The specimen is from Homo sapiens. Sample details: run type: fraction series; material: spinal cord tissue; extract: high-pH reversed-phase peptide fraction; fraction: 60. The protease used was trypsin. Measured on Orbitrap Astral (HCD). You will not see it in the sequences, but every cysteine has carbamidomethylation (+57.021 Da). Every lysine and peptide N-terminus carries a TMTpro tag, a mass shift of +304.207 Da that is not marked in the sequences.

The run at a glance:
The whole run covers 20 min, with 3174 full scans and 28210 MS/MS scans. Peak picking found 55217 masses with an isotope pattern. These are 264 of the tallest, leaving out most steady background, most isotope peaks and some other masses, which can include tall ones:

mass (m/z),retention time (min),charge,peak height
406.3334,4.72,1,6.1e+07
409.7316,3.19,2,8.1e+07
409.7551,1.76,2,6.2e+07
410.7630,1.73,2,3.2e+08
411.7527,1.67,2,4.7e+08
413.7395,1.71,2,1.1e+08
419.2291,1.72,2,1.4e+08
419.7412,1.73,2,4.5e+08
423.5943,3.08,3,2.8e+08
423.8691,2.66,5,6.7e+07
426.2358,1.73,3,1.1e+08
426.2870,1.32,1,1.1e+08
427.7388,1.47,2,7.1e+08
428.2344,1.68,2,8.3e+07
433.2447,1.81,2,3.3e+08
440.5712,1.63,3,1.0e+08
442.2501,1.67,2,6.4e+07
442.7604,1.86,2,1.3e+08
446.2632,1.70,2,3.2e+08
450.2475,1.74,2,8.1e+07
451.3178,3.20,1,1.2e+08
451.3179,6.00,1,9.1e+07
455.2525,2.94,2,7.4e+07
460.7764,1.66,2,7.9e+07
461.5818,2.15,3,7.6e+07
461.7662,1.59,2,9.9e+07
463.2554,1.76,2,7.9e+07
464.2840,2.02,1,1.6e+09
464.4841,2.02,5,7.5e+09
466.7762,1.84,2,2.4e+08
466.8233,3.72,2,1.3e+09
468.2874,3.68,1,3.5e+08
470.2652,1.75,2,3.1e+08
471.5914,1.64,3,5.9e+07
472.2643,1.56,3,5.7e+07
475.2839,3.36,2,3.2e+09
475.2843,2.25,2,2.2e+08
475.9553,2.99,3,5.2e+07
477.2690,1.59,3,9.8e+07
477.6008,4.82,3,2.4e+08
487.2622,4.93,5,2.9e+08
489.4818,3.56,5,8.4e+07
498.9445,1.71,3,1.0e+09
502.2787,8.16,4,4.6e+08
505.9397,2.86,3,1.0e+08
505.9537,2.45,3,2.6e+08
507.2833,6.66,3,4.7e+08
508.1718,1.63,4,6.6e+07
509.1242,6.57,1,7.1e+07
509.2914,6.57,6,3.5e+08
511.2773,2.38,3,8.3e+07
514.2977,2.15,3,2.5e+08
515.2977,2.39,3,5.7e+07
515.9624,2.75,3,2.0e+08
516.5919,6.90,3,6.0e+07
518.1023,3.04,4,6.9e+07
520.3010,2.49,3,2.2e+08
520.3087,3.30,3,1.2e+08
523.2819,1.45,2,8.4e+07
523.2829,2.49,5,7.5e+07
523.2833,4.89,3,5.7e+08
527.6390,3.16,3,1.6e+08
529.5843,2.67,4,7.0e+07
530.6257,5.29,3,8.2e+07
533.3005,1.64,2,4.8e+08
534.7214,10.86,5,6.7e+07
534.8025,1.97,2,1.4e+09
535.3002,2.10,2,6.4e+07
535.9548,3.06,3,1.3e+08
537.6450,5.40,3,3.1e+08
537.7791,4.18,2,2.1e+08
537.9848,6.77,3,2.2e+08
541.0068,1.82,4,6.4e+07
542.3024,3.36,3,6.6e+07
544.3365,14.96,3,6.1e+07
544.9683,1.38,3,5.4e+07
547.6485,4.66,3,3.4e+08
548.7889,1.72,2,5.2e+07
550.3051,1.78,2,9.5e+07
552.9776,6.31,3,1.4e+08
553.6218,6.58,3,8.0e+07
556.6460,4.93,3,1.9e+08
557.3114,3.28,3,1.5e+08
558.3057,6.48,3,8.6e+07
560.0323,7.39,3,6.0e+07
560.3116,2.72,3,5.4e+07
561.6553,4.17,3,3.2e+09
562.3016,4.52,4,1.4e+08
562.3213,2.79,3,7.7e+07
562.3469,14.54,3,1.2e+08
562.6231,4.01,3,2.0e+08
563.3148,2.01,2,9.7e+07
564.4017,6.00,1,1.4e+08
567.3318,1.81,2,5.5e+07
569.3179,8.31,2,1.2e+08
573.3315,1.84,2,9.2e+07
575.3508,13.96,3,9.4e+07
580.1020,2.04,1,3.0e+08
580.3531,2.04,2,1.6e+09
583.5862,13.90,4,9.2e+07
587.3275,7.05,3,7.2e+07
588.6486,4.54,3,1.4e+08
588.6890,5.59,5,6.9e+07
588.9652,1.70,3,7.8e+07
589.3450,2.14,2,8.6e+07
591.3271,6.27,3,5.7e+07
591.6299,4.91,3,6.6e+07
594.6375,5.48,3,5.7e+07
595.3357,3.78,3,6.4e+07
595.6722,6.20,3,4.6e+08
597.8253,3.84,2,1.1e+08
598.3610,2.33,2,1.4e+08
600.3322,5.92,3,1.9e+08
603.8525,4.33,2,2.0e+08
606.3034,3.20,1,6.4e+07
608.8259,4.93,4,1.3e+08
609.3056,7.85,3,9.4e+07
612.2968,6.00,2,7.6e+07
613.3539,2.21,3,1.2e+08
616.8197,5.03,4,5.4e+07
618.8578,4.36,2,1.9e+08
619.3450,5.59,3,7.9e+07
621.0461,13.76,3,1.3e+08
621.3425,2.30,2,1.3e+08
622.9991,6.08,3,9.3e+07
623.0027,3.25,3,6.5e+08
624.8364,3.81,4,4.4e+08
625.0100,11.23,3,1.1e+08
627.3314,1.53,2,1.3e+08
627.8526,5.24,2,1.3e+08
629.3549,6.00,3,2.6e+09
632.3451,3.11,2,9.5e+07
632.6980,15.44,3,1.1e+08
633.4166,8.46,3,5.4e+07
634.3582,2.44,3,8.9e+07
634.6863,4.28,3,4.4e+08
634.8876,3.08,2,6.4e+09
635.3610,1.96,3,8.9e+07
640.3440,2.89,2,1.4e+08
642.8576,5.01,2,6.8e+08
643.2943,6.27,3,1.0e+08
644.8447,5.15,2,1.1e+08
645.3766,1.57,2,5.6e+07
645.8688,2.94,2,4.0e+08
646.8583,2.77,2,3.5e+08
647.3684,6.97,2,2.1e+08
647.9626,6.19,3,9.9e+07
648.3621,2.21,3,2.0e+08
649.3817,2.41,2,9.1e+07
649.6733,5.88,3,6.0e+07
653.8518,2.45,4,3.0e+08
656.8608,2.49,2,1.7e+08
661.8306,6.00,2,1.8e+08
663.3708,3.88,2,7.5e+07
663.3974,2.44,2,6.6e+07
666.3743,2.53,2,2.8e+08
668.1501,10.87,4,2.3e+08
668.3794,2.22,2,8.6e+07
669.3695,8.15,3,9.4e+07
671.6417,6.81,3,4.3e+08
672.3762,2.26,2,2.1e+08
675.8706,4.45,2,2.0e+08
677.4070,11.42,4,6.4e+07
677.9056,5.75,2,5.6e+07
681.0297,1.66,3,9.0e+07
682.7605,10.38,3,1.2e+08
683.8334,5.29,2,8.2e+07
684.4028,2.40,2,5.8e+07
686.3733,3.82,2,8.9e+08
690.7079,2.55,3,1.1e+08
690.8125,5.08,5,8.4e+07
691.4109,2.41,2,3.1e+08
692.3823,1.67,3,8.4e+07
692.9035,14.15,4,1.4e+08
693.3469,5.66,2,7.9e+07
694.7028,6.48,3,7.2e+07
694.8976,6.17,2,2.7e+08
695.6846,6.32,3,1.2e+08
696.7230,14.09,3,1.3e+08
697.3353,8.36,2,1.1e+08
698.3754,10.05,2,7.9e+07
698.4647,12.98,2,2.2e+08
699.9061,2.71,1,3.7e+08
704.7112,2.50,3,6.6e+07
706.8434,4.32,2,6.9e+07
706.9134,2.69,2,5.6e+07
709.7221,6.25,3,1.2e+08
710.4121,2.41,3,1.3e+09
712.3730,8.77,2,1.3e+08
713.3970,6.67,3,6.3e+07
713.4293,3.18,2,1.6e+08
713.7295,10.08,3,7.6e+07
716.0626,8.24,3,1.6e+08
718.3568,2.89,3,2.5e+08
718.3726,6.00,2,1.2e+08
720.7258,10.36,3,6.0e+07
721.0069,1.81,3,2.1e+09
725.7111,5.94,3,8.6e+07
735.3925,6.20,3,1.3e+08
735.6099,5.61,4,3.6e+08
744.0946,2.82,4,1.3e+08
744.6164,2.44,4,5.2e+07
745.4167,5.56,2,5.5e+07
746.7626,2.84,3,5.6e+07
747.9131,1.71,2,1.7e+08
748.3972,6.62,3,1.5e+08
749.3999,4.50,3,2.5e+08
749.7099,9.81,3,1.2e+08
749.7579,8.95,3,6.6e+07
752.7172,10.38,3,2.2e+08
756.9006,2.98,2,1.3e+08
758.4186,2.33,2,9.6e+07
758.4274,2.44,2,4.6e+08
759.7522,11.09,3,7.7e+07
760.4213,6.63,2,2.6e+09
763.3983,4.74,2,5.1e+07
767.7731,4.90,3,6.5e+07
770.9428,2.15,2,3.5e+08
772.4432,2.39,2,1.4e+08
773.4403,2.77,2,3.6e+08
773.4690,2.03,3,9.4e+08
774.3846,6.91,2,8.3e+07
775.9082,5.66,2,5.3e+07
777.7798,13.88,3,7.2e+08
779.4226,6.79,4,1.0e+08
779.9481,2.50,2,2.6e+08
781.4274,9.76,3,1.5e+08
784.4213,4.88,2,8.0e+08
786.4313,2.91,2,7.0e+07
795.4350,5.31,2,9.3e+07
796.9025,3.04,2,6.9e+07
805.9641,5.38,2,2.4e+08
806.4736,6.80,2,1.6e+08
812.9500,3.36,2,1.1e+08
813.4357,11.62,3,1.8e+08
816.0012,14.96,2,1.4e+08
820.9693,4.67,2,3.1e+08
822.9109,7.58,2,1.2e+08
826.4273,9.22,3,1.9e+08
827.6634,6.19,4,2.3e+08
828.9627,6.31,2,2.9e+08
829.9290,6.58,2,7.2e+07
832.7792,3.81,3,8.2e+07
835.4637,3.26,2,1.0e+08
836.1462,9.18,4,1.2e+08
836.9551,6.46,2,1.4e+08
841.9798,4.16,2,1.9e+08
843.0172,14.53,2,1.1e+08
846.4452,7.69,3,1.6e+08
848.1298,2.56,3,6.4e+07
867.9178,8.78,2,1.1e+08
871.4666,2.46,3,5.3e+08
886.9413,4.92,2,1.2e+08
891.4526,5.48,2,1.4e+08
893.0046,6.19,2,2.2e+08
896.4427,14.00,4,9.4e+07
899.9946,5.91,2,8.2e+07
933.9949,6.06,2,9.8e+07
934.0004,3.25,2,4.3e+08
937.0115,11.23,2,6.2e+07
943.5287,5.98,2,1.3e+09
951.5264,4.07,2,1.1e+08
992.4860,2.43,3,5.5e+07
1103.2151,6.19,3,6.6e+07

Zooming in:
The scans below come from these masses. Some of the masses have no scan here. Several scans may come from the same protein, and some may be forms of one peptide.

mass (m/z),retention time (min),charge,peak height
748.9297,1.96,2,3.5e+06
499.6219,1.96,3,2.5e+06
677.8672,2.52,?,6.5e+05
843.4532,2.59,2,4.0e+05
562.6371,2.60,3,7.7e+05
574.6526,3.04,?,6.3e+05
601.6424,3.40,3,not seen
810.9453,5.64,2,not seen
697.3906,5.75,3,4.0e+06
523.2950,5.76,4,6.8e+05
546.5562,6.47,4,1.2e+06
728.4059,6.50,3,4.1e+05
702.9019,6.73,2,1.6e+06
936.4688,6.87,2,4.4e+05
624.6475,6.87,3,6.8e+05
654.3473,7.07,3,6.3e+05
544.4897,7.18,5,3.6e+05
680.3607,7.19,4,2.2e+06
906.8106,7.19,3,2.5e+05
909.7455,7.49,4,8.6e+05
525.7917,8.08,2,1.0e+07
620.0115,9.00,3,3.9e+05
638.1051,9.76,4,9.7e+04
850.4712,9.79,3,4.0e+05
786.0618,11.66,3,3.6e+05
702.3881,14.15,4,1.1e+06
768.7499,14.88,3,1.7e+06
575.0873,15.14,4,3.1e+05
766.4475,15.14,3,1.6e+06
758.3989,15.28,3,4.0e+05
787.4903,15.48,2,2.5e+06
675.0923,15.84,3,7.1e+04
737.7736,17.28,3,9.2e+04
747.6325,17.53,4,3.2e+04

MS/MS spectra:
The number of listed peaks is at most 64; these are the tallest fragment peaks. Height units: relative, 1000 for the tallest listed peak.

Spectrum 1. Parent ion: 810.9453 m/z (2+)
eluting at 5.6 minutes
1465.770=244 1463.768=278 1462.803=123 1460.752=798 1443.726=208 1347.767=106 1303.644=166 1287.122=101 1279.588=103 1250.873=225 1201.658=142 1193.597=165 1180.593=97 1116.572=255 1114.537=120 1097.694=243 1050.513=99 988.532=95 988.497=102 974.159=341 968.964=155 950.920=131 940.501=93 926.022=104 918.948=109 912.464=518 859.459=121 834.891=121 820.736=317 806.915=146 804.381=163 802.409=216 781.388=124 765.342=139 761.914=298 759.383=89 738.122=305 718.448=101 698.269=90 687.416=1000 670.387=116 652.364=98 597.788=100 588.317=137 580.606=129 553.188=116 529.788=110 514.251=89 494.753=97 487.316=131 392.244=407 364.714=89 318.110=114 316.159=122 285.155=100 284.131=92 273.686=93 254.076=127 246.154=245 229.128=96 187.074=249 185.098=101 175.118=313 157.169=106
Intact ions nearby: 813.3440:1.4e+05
Hits:
- SLQEGDQLLSAR	secure
From: Periaxin (PRX, Q9BXM0)
Explained peaks: 175.118 y1, 229.128 y2-NH3, 246.154 y2, 316.159 y3-NH3, 392.244 b1, 487.316 b2-H2O, 494.753 y9++, 670.387 y6-NH3, 687.416 y6, 859.459 y8, 988.497 y9, 1116.572 y10

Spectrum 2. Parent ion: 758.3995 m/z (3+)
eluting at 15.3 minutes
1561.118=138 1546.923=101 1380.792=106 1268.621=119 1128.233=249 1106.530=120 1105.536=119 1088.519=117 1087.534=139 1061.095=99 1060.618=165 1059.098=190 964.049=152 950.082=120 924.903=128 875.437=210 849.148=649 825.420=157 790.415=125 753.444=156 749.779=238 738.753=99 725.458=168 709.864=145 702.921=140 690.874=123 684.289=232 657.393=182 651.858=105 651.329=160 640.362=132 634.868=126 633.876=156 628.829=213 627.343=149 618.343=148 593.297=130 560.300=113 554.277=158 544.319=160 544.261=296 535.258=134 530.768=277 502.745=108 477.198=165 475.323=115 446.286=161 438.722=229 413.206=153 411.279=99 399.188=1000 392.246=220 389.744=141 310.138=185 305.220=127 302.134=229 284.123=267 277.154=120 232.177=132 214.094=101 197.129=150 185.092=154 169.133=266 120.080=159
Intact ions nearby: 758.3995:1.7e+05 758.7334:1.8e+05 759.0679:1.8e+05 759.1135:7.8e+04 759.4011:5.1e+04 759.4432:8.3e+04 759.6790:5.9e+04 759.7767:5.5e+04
Hits:
- SPEEGAETPVYLALLPPDA	probable
From: Carbonyl reductase [NADPH] 1 (CBR1, P16152)
Explained peaks: 284.123 y3-H2O, 302.134 y3, 310.138 internal PPD, 392.246 b1, 399.188 y4, 618.343 b3, 657.393 internal PVYLAL, 875.437 b6, 1087.534 b8-H2O, 1105.536 b8, 1106.530 b8 isotope

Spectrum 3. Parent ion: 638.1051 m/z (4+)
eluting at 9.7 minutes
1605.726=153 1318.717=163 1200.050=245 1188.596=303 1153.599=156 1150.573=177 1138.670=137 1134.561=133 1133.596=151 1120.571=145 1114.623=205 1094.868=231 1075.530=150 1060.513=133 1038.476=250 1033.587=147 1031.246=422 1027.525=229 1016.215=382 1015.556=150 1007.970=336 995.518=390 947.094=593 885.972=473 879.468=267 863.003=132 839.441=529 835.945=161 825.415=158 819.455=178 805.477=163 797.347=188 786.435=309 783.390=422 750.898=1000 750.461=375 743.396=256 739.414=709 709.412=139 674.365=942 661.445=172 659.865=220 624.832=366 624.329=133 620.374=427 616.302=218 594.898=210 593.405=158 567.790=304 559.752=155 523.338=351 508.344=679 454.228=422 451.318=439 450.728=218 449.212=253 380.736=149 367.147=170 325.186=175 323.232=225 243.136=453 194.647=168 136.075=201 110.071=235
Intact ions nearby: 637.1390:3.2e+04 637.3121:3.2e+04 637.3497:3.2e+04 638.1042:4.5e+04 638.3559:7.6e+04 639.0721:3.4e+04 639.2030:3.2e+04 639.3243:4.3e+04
Hits:
- GRDTEAAELVPGVAELEGK	probable
From: Periaxin (PRX, Q9BXM0)
Explained peaks: 451.318 y1, 508.344 y2, 567.790 b8++, 624.329 b9++, 750.461 y4, 750.898 b12++, 835.945 b14++, 1134.561 b8

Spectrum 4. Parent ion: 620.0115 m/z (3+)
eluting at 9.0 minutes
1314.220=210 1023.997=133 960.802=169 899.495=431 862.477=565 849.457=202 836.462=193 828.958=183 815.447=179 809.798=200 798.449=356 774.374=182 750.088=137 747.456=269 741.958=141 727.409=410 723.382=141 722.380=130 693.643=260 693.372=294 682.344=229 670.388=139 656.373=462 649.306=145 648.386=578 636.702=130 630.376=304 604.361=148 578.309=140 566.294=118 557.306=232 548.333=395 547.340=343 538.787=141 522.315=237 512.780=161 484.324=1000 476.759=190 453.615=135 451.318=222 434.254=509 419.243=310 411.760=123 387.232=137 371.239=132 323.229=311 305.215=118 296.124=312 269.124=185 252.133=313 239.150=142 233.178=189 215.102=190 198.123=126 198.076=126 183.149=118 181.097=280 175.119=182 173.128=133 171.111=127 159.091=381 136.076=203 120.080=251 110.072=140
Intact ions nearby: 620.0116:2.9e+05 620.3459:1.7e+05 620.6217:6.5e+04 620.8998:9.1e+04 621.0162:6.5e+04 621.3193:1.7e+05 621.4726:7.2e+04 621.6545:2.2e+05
Hits:
- ELTVDPTAAGDVRPI	secure
From: Kinesin-like protein KIF2A (KIF2A, O00139)
Explained peaks: 305.215 whole tag, 434.254 b1, 484.324 y4, 547.340 b2, 630.376 b3-H2O, 648.386 b3, 656.373 y6, 727.409 y7, 747.456 b4, 798.449 y8, 815.447 b13++, 862.477 b5, 899.495 y9

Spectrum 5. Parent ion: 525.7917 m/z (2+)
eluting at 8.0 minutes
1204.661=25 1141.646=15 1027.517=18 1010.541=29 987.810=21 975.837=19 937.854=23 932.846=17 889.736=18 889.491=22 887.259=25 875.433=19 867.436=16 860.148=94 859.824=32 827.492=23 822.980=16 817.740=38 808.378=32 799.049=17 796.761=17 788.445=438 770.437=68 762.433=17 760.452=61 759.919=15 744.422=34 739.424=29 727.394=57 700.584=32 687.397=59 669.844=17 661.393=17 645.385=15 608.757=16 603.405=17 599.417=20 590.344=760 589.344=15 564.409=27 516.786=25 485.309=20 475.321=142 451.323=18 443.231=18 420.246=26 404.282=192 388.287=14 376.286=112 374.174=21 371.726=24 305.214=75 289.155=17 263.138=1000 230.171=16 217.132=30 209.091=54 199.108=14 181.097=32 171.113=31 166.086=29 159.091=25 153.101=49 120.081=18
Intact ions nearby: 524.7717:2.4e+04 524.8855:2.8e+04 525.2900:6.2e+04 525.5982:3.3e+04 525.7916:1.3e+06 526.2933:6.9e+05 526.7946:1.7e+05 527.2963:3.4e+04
Hits:
- VADPTPF	secure
From: Carbonyl reductase [NADPH] 1 (CBR1, P16152)
Explained peaks: 120.081 imm(F), 166.086 y1, 171.113 internal PT-CO, 181.097 internal PT-H2O, 199.108 internal PT, 263.138 y2, 305.214 whole tag, 376.286 a1, 404.282 b1, 443.231 y4-H2O, 475.321 b2, 516.786 precursor-H2O++, 590.344 b3, 687.397 b4, 760.452 a5, 770.437 b5-H2O, 788.445 b5

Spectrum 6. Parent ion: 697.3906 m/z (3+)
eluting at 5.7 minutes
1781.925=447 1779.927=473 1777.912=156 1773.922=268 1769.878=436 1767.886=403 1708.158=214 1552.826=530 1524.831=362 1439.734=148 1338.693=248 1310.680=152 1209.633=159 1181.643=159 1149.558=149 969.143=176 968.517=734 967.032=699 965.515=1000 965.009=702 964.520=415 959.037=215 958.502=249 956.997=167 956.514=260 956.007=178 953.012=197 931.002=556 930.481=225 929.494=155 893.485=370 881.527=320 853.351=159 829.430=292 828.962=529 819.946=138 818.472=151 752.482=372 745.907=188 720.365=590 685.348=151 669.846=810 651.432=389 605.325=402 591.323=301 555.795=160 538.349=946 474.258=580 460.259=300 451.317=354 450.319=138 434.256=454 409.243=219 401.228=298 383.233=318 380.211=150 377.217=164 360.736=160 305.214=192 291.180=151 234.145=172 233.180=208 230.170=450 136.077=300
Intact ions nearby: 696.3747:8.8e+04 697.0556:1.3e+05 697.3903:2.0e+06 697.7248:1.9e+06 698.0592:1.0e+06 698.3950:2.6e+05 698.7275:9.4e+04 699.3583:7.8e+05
Hits:
- EIRDEYVETLSK	secure
From: Vacuolar protein sorting-associated protein 52 homolog (VPS52, Q8N1B4)
Explained peaks: 136.077 imm(Y), 305.214 whole tag, 401.228 b4-NH3++, 434.256 b1, 451.317 y1, 474.258 b5++, 538.349 y2, 555.795 b6++, 605.325 b7++, 651.432 y3, 669.846 b8++, 720.365 b9++, 752.482 y4, 818.472 b4, 819.946 y11-H2O++, 828.962 y11++, 881.527 y5, 929.494 b5-H2O, 930.481 b5-NH3, 1181.643 a7, 1209.633 b7, 1338.693 b8, 1439.734 b9, 1552.826 b10

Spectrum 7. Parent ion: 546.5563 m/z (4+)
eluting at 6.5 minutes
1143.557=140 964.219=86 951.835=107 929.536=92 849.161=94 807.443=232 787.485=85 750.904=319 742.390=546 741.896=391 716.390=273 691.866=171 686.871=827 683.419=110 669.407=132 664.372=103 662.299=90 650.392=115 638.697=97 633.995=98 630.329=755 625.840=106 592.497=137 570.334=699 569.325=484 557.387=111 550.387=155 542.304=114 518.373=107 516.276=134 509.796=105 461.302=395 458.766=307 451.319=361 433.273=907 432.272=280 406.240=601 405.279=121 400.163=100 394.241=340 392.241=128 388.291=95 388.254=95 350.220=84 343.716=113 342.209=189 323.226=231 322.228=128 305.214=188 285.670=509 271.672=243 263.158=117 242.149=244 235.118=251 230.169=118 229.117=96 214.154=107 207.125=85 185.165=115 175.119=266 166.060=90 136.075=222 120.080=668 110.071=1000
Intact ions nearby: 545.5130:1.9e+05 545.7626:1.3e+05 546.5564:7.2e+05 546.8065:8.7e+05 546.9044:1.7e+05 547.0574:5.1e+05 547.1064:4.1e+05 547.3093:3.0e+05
Hits:
- QHLQLVEDETELLRR	secure
From: Microtubule cross-linking factor 3 (MTCL3, Q5TF21)
Explained peaks: 110.071 imm(H), 175.119 y1, 214.154 internal LQ-CO, 229.117 internal VE, 242.149 internal LQ, 285.670 b2++, 305.214 whole tag, 342.209 b3++, 343.716 y5++, 394.241 y6++, 405.279 a1, 406.240 b4++, 433.273 b1, 458.766 y7++, 516.276 y8++, 542.304 precursor-NH3++++, 557.387 y4, 570.334 b2, 625.840 b8-NH3++, 630.329 y10++, 669.407 y5-NH3, 683.419 b3, 686.871 y11++, 741.896 y12-H2O++, 742.390 y12-NH3++, 750.904 y12++, 787.485 y6, 807.443 y13++, 1143.557 y9-NH3

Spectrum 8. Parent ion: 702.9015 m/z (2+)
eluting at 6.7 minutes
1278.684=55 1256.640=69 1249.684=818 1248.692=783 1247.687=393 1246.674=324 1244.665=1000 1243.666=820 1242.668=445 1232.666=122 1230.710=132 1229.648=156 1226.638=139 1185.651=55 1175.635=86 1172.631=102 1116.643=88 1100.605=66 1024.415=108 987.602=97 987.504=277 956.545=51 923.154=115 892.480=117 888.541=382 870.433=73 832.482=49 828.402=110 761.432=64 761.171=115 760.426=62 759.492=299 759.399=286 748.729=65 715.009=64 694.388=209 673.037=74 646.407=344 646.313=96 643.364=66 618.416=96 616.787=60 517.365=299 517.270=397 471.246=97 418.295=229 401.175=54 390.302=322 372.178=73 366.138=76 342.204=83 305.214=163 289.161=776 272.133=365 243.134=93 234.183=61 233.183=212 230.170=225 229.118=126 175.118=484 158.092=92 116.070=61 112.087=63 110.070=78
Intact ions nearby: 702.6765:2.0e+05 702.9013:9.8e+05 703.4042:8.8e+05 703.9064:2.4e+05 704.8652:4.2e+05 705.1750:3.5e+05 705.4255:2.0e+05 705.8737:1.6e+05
Hits:
- IVELEVENR	secure
From: Microtubule cross-linking factor 3 (MTCL3, Q5TF21) (or a close relative)
Explained peaks: 112.087 imm(R-NH3), 158.092 y1-NH3, 175.118 y1, 229.118 internal VE, 243.134 internal EL, 272.133 y2-NH3, 289.161 y2, 305.214 whole tag, 342.204 internal VEL, 372.178 internal ELE, 390.302 a1, 401.175 y3-NH3, 418.295 b1, 471.246 internal VELE, 517.270 y4, 517.365 b2, 618.416 a3, 646.313 y5, 646.407 b3, 694.388 precursor-NH3++, 759.399 y6, 759.492 b4, 870.433 y7-H2O, 888.541 b5, 987.504 y8, 987.602 b6, 1116.643 b7

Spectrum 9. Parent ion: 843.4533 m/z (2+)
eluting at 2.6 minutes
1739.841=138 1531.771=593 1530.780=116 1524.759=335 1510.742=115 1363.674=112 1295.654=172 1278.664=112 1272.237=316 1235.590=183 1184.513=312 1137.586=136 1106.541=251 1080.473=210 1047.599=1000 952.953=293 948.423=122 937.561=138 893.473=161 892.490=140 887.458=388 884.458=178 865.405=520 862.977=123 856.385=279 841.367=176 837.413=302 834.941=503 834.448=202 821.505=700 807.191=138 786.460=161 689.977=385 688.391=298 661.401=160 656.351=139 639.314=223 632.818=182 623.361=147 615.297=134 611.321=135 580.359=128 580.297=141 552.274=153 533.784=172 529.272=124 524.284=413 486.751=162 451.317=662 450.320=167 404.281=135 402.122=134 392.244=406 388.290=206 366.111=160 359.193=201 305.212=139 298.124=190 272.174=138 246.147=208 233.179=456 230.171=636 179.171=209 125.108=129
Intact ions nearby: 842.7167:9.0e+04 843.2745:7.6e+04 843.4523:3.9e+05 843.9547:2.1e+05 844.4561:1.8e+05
Hits:
- SCSPELQQ[Deamidated]K	secure
From: Carbonyl reductase [NADPH] 1 (CBR1, P16152)
Explained peaks: 305.212 whole tag, 392.244 b1, 451.317 y1, 524.284 a2, 552.274 b2, 580.359 y2, 611.321 a3, 639.314 b3, 821.505 y4, 834.448 precursor-H2O++, 834.941 precursor-NH3++, 837.413 a5, 865.405 b5, 1047.599 y6, 1106.541 b7, 1235.590 b8

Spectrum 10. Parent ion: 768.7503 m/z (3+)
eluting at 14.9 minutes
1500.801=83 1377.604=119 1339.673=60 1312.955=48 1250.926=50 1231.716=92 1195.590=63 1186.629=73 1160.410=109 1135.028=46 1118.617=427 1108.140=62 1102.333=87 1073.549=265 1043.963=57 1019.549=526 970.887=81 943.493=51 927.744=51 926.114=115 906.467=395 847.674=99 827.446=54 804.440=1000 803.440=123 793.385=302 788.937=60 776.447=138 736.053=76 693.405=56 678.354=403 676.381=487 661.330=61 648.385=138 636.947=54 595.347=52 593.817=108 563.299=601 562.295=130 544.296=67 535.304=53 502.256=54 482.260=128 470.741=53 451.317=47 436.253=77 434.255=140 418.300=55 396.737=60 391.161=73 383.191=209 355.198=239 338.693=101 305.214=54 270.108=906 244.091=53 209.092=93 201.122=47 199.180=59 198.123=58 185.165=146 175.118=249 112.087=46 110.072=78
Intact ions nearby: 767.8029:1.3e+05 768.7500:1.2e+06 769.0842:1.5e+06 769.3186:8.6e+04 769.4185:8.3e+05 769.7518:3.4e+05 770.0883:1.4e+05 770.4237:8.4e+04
Hits:
- EEIQPGDIVIIDQFIDR	secure
From: S-methyl-5'-thioadenosine phosphorylase (MTAP, Q13126)
Explained peaks: 112.087 imm(R-NH3), 175.118 y1, 244.091 internal DQ, 270.108 internal PGD, 305.214 whole tag, 383.191 internal PGDI, 391.161 internal DQF, 434.255 b1, 482.260 internal PGDIV, 535.304 a2, 563.299 b2, 595.347 internal PGDIVI, 648.385 a3, 661.330 y5-NH3, 676.381 b3, 678.354 y5, 776.447 a4, 793.385 y6, 804.440 b4, 906.467 y7, 1019.549 y8, 1073.549 b7, 1118.617 y9, 1186.629 b8, 1500.801 y13

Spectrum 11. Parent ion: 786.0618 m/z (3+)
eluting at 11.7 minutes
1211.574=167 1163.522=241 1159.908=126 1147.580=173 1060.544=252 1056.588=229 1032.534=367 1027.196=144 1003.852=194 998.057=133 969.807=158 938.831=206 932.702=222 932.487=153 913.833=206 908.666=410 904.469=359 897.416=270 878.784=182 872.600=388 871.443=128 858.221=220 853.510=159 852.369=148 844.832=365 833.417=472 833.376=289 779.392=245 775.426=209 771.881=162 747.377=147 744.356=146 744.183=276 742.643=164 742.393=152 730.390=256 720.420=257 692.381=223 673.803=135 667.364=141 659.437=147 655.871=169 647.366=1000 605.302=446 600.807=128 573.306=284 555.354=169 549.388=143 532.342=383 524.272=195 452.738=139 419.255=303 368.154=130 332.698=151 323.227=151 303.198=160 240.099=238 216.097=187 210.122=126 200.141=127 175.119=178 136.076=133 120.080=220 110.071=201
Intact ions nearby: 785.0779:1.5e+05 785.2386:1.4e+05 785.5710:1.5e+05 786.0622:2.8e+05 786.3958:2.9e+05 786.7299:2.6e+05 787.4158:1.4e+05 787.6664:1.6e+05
Hits:
- NLDQEQLSQVLDAM[Oxidation]FER	secure
From: cAMP-dependent protein kinase type II-alpha regulatory subunit (PRKAR2A, P13861)
Explained peaks: 120.080 imm(F), 175.119 y1, 419.255 b1, 532.342 b2, 605.302 y5-CH4SO, 647.366 b3, 775.426 b4, 833.417 y7-CH4SO, 897.416 y7, 904.469 b5, 932.487 y8-CH4SO, 1032.534 b6, 1060.544 y9-CH4SO, 1147.580 y10-CH4SO, 1211.574 y10

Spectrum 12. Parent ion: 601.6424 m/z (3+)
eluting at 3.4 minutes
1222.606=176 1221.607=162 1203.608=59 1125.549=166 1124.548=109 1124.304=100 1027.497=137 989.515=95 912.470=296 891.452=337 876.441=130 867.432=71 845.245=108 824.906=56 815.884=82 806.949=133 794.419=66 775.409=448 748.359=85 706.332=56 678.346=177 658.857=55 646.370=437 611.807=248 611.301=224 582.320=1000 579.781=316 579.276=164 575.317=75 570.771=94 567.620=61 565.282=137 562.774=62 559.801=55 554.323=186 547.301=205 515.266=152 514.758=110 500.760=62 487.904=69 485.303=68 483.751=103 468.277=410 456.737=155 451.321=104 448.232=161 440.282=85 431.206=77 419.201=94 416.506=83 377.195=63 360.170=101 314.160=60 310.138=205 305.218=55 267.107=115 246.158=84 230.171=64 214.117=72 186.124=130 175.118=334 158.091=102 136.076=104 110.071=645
Hits:
- YNPPDHEVVAMAR	secure
From: Bromodomain-containing protein 4 (BRD4, O60885) (or a close relative)
Explained peaks: 110.071 imm(H), 136.076 imm(Y), 158.091 y1-NH3, 175.118 y1, 246.158 y2, 267.107 internal HE, 310.138 internal PPD, 360.170 y3-NH3, 377.195 y3, 431.206 y4-NH3, 440.282 a1, 448.232 y4, 456.737 y8++, 468.277 b1, 514.758 b6++, 547.301 y5, 554.323 a2, 562.774 y10++, 570.771 b7-NH3++, 579.276 b7++, 582.320 b2, 611.301 y11++, 611.807 y11++ isotope, 646.370 y6, 678.346 b9++, 775.409 y7, 891.452 b5, 912.470 y8, 1027.497 y9, 1124.548 y10, 1221.607 y11, 1222.606 y11 isotope

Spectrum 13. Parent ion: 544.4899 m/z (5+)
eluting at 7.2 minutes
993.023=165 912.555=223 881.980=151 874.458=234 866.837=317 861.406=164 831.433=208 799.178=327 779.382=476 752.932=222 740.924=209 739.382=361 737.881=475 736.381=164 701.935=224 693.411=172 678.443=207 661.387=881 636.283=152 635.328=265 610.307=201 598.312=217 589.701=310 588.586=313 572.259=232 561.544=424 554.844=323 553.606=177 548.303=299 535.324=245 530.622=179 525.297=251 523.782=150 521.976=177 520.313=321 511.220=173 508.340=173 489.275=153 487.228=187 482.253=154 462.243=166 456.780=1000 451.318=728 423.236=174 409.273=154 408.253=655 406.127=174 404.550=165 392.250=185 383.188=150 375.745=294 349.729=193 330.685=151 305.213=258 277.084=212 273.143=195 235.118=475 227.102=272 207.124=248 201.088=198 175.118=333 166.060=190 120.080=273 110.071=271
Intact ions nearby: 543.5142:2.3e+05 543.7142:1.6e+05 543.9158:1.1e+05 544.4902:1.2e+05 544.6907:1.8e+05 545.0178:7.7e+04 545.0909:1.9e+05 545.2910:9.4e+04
Hits:
- SQDSGIAEM[Oxidation]EELPVPHNIK	secure
From: Phytanoyl-CoA hydroxylase-interacting protein-like (PHYHIPL, Q96FC7)
Explained peaks: 110.071 imm(H), 305.213 whole tag, 392.250 b1, 406.127 internal EM[Oxidation]E, 408.253 y4++, 451.318 y1, 456.780 y5++, 462.243 internal PHNI, 554.844 y7++, 635.328 b3, 678.443 y3, 779.382 b5, 874.458 b6-H2O, 912.555 y5

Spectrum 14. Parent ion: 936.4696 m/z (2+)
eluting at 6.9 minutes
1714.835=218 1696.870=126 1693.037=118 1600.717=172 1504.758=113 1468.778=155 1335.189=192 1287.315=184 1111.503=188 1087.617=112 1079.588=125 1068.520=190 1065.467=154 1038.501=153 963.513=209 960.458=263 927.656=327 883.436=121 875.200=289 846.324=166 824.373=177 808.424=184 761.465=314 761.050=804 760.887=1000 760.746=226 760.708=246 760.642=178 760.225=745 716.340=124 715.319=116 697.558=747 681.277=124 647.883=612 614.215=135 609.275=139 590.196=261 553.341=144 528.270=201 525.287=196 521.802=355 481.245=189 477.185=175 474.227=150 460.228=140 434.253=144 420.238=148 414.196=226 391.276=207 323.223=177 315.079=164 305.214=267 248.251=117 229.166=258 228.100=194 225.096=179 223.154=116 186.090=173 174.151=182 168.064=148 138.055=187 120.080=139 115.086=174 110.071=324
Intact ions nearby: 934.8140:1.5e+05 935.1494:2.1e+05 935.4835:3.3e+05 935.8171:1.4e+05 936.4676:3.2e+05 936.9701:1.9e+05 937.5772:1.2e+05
Hits:
- ECSLDSDYFK	probable
From: Ubiquitin conjugation factor E4 B (UBE4B, O95155)
Explained peaks: 120.080 imm(F), 305.214 whole tag, 434.253 b1, 761.465 y3, 963.513 y5, 1111.503 b7

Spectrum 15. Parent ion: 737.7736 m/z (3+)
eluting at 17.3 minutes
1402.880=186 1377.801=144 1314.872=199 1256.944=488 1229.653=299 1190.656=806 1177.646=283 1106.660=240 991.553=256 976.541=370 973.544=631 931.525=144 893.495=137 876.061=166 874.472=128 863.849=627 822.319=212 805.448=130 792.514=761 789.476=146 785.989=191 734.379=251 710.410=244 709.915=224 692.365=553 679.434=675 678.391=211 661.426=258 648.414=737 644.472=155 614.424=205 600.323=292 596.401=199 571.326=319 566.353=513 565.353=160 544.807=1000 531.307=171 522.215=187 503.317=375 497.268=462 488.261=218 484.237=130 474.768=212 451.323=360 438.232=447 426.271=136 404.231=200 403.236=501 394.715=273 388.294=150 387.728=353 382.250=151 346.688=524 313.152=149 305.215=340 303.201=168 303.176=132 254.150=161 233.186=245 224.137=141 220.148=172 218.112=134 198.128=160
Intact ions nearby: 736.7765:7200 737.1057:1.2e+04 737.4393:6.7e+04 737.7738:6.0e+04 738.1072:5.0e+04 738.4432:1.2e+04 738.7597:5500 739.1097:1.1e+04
Hits:
- QCVLSTLAQLLLDK picked at isotope +1	secure
From: Midasin (MDN1, Q9NU22)
Explained peaks: 305.215 whole tag, 451.323 y1, 566.353 y2, 661.426 y3-H2O, 679.434 y3, 692.365 b3, 792.514 y4, 805.448 b4, 874.472 b5-H2O, 1177.646 b8

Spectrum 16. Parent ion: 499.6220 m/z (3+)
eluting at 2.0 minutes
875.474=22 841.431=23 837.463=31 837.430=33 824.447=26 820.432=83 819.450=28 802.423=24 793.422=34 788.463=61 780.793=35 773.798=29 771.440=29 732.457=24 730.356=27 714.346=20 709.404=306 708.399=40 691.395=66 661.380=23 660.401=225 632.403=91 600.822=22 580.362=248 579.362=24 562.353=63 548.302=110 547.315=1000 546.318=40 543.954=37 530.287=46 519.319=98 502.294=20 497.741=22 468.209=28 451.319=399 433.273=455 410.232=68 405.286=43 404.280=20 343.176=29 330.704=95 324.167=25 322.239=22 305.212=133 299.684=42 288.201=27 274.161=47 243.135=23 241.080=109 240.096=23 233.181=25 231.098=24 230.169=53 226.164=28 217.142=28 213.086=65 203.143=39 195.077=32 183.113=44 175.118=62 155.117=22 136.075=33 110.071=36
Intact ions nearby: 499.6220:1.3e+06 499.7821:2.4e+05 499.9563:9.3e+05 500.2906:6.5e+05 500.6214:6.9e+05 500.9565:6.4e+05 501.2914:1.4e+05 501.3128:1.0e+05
Hits:
- QNLQEEK	secure
From: FAS-associated factor 2 (FAF2, Q96CS3)
Explained peaks: 226.164 y1++, 305.212 whole tag, 410.232 y4-H2O++, 433.273 b1, 451.319 y1, 519.319 a2, 530.287 b2-NH3, 547.315 b2, 562.353 y2-H2O, 580.362 y2, 632.403 a3, 660.401 b3, 691.395 y3-H2O, 709.404 y3, 788.463 b4, 819.450 y4-H2O, 820.432 y4-NH3, 837.463 y4

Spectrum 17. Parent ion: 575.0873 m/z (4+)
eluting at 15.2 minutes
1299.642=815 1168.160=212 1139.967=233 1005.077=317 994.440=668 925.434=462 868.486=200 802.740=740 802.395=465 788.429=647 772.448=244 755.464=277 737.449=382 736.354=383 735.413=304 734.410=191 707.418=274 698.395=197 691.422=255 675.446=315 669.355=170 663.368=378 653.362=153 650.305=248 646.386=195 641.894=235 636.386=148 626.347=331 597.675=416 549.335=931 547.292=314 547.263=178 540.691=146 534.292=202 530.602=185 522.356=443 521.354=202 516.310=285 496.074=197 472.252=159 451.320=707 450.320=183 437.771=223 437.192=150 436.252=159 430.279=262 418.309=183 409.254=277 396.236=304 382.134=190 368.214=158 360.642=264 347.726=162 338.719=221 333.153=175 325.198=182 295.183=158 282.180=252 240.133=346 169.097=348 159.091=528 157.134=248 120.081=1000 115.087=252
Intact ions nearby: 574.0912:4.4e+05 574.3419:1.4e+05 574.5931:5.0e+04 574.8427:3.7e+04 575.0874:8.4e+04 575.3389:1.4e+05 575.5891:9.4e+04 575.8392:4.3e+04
Hits:
- MLWFQGAIPAAIATAK	probable
From: UBX domain-containing protein 4 (UBXN4, Q92575)
Explained peaks: 120.081 imm(F), 159.091 imm(W), 240.133 internal PAA, 282.180 internal AIP, 333.153 internal FQG, 338.719 y4-H2O++, 347.726 y4++, 436.252 b1, 451.320 y1, 522.356 y2, 549.335 b2, 707.418 a3, 735.413 b3

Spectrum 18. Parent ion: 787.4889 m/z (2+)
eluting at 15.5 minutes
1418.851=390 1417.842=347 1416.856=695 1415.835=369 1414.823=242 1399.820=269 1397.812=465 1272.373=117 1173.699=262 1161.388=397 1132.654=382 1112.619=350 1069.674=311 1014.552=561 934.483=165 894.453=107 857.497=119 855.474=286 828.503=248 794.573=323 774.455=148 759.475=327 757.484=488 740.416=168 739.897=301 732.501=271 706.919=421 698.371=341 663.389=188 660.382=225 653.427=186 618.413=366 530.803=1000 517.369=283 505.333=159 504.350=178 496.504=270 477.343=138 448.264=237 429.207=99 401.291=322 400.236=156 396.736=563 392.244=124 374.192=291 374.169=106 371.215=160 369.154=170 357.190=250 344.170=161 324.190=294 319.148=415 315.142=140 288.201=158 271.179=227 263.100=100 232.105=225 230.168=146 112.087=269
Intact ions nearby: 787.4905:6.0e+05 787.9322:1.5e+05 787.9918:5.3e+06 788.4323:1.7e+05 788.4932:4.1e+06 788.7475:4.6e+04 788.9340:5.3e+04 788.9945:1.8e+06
Hits:
- SLLQAWGLILR	secure
From: Midasin (MDN1, Q9NU22)
Explained peaks: 112.087 imm(R-NH3), 271.179 y2-NH3, 288.201 y2, 392.244 b1, 401.291 y3, 477.343 a2, 505.333 b2, 618.413 b3, 757.484 y6, 828.503 y7, 1173.699 b8

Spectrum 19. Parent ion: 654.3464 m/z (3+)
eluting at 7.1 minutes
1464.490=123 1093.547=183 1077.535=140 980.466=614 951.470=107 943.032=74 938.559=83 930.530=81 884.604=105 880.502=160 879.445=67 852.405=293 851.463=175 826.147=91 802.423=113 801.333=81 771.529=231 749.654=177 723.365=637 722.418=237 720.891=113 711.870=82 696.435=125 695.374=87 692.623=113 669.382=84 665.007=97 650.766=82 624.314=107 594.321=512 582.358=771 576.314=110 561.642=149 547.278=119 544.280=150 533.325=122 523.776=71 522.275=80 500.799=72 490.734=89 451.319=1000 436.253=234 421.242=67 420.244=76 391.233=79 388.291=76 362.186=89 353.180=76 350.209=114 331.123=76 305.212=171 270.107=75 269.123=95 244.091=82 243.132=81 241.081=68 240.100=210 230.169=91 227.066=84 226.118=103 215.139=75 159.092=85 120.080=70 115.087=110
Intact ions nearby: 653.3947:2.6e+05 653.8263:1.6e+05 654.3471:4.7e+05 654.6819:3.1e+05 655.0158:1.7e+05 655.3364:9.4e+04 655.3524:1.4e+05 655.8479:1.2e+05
Hits:
- MSAEEQLERMK picked at isotope +1	probable
From: Pleckstrin homology domain-containing family A member 7 (PLEKHA7, Q6IQ23)
Explained peaks: 215.139 internal LE-CO, 243.132 internal LE, 305.212 whole tag, 436.253 b1, 451.319 y1, 576.314 b3-H2O, 582.358 y2, 594.321 b3, 695.374 a4, 723.365 b4, 852.405 b5, 980.466 b6, 1093.547 b7

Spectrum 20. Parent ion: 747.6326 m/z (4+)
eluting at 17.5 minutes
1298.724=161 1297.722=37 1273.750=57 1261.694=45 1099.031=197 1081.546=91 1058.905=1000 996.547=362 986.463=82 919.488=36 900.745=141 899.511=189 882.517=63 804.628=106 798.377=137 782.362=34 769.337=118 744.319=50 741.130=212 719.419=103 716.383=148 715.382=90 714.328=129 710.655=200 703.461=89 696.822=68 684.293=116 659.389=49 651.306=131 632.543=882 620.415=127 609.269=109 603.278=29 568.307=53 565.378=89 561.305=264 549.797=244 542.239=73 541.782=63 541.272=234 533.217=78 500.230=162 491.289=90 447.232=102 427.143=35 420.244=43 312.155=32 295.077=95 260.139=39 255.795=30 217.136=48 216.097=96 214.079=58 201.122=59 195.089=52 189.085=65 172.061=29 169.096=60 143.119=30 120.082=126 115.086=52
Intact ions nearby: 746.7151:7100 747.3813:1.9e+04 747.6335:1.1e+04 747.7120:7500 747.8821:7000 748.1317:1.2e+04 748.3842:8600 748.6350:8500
Hits:
- DACFTSLMNTLMTSLPALVQQQGR picked at isotope +1	probable
From: Neurochondrin (NCDN, Q9UBB6)
Explained peaks: 120.082 imm(F), 420.244 b1, 651.306 b3, 715.382 y6, 716.383 y6 isotope, 798.377 b4, 899.511 y8, 986.463 b6, 996.547 y9, 1081.546 b7-H2O, 1297.722 y12, 1298.724 y12 isotope

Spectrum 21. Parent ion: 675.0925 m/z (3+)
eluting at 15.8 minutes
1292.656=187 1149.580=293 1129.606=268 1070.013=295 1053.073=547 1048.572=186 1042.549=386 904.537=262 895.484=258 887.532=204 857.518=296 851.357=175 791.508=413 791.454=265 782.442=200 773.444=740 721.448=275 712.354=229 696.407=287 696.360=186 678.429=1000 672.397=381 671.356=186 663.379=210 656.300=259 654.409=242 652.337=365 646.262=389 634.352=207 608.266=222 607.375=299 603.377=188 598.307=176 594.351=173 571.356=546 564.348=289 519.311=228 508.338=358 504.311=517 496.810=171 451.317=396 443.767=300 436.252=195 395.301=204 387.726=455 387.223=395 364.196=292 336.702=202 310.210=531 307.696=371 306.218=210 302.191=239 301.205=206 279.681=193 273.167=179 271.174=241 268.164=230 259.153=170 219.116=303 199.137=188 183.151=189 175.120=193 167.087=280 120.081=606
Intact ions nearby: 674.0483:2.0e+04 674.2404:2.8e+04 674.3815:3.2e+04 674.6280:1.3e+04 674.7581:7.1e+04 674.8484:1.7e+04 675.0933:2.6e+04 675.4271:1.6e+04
Hits:
- AQVSTLLTLLPPPVLR picked at isotope +1	probable
From: Trafficking protein particle complex subunit 14 (TRAPPC14, Q8WVR3)
Explained peaks: 175.120 y1, 271.174 y2-NH3, 310.210 internal PVL, 504.311 b2, 564.348 y5-NH3, 603.377 b3, 672.397 b4-H2O, 678.429 y6, 773.444 b5-H2O, 791.454 b5, 791.508 y7, 904.537 b6

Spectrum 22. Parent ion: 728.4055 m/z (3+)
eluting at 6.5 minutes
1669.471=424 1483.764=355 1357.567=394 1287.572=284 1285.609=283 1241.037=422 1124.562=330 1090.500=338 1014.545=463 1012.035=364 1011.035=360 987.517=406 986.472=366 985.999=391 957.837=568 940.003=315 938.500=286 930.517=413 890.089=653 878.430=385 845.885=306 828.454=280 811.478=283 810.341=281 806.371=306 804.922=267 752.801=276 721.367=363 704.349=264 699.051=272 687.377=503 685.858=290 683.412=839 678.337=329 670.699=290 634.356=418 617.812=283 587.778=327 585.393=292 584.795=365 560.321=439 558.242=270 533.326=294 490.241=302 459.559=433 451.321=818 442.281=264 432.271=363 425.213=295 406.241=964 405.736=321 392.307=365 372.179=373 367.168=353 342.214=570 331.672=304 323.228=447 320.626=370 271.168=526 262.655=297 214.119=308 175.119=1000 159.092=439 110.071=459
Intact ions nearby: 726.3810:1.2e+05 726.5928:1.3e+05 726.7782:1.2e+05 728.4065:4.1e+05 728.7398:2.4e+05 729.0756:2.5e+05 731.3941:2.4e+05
Same neutral mass as scan 7, in a different charge state and at about the same time. The peaks in common include scan 7's b3, b3++, b4++ and y1.
Hits:
- QHLQLVEDETELLRR	probable
From: Microtubule cross-linking factor 3 (MTCL3, Q5TF21)
Explained peaks: 110.071 imm(H), 175.119 y1, 342.214 b3++, 406.241 b4++, 634.356 b8++, 683.412 b3, 804.922 b11-H2O++, 811.478 b4, 1483.764 y12-NH3

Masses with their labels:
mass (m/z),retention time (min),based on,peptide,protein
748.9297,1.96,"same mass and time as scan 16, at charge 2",QNLQEEK,FAF2
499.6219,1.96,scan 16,QNLQEEK,FAF2
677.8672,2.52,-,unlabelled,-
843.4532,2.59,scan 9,SCSPELQQ[Deamidated]K,CBR1
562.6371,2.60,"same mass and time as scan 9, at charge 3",SCSPELQQ[Deamidated]K,CBR1
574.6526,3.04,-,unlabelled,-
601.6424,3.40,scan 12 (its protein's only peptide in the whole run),YNPPDHEVVAMAR,BRD4 (or a close relative) (rests on one peptide)
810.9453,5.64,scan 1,SLQEGDQLLSAR,PRX
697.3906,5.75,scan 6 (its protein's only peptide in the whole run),EIRDEYVETLSK,VPS52 (rests on one peptide)
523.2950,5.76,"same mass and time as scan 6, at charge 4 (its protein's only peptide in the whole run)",EIRDEYVETLSK,VPS52 (rests on one peptide)
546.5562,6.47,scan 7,QHLQLVEDETELLRR,MTCL3
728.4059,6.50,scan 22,QHLQLVEDETELLRR,MTCL3
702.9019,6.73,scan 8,IVELEVENR,MTCL3 (or a close relative)
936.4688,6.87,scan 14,ECSLDSDYFK,UBE4B
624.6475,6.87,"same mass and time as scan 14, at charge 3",ECSLDSDYFK,UBE4B
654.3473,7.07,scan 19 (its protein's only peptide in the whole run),MSAEEQLERMK picked at isotope +1,PLEKHA7 (rests on one peptide)
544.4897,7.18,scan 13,SQDSGIAEM[Oxidation]EELPVPHNIK,PHYHIPL
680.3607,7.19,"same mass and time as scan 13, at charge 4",SQDSGIAEM[Oxidation]EELPVPHNIK,PHYHIPL
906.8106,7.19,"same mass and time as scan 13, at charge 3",SQDSGIAEM[Oxidation]EELPVPHNIK,PHYHIPL
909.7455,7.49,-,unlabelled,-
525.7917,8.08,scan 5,VADPTPF,CBR1
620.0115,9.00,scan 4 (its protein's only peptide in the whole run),ELTVDPTAAGDVRPI,KIF2A (rests on one peptide)
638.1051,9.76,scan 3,GRDTEAAELVPGVAELEGK,PRX
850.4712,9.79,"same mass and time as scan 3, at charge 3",GRDTEAAELVPGVAELEGK,PRX
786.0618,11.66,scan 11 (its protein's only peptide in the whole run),NLDQEQLSQVLDAM[Oxidation]FER,PRKAR2A (rests on one peptide)
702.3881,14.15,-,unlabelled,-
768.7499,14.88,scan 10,EEIQPGDIVIIDQFIDR,MTAP
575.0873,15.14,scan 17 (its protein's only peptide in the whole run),MLWFQGAIPAAIATAK,UBXN4 (rests on one peptide)
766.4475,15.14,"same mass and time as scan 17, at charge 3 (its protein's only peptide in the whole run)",MLWFQGAIPAAIATAK,UBXN4 (rests on one peptide)
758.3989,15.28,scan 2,SPEEGAETPVYLALLPPDA,CBR1
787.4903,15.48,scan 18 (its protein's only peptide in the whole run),SLLQAWGLILR,MDN1 (rests on one peptide)
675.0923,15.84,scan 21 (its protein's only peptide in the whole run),AQVSTLLTLLPPPVLR picked at isotope +1,TRAPPC14 (rests on one peptide)
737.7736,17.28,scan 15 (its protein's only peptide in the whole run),QCVLSTLAQLLLDK picked at isotope +1,MDN1 (rests on one peptide)
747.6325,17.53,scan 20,DACFTSLMNTLMTSLPALVQQQGR picked at isotope +1,NCDN

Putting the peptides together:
- Scans 1 and 3: 2 peptides of Periaxin (PRX, Q9BXM0). These scans cover residues 58-69 and 1030-1048 of its 1461 residues.
- Scans 2, 5 and 9: 3 peptides of Carbonyl reductase [NADPH] 1 (CBR1, P16152). These scans cover residues 97-103, 149-157 and 243-261 of its 277 residues.
- Scans 7, 8 and 22: 2 peptides of Microtubule cross-linking factor 3 (MTCL3, Q5TF21). These scans cover residues 605-613 and 647-661 of its 947 residues. 1 of the peptides could also come from a close relative.
- Scans 15 and 18: 2 peptides of Midasin (MDN1, Q9NU22). These scans cover residues 42-55 and 2860-2870 of its 5596 residues.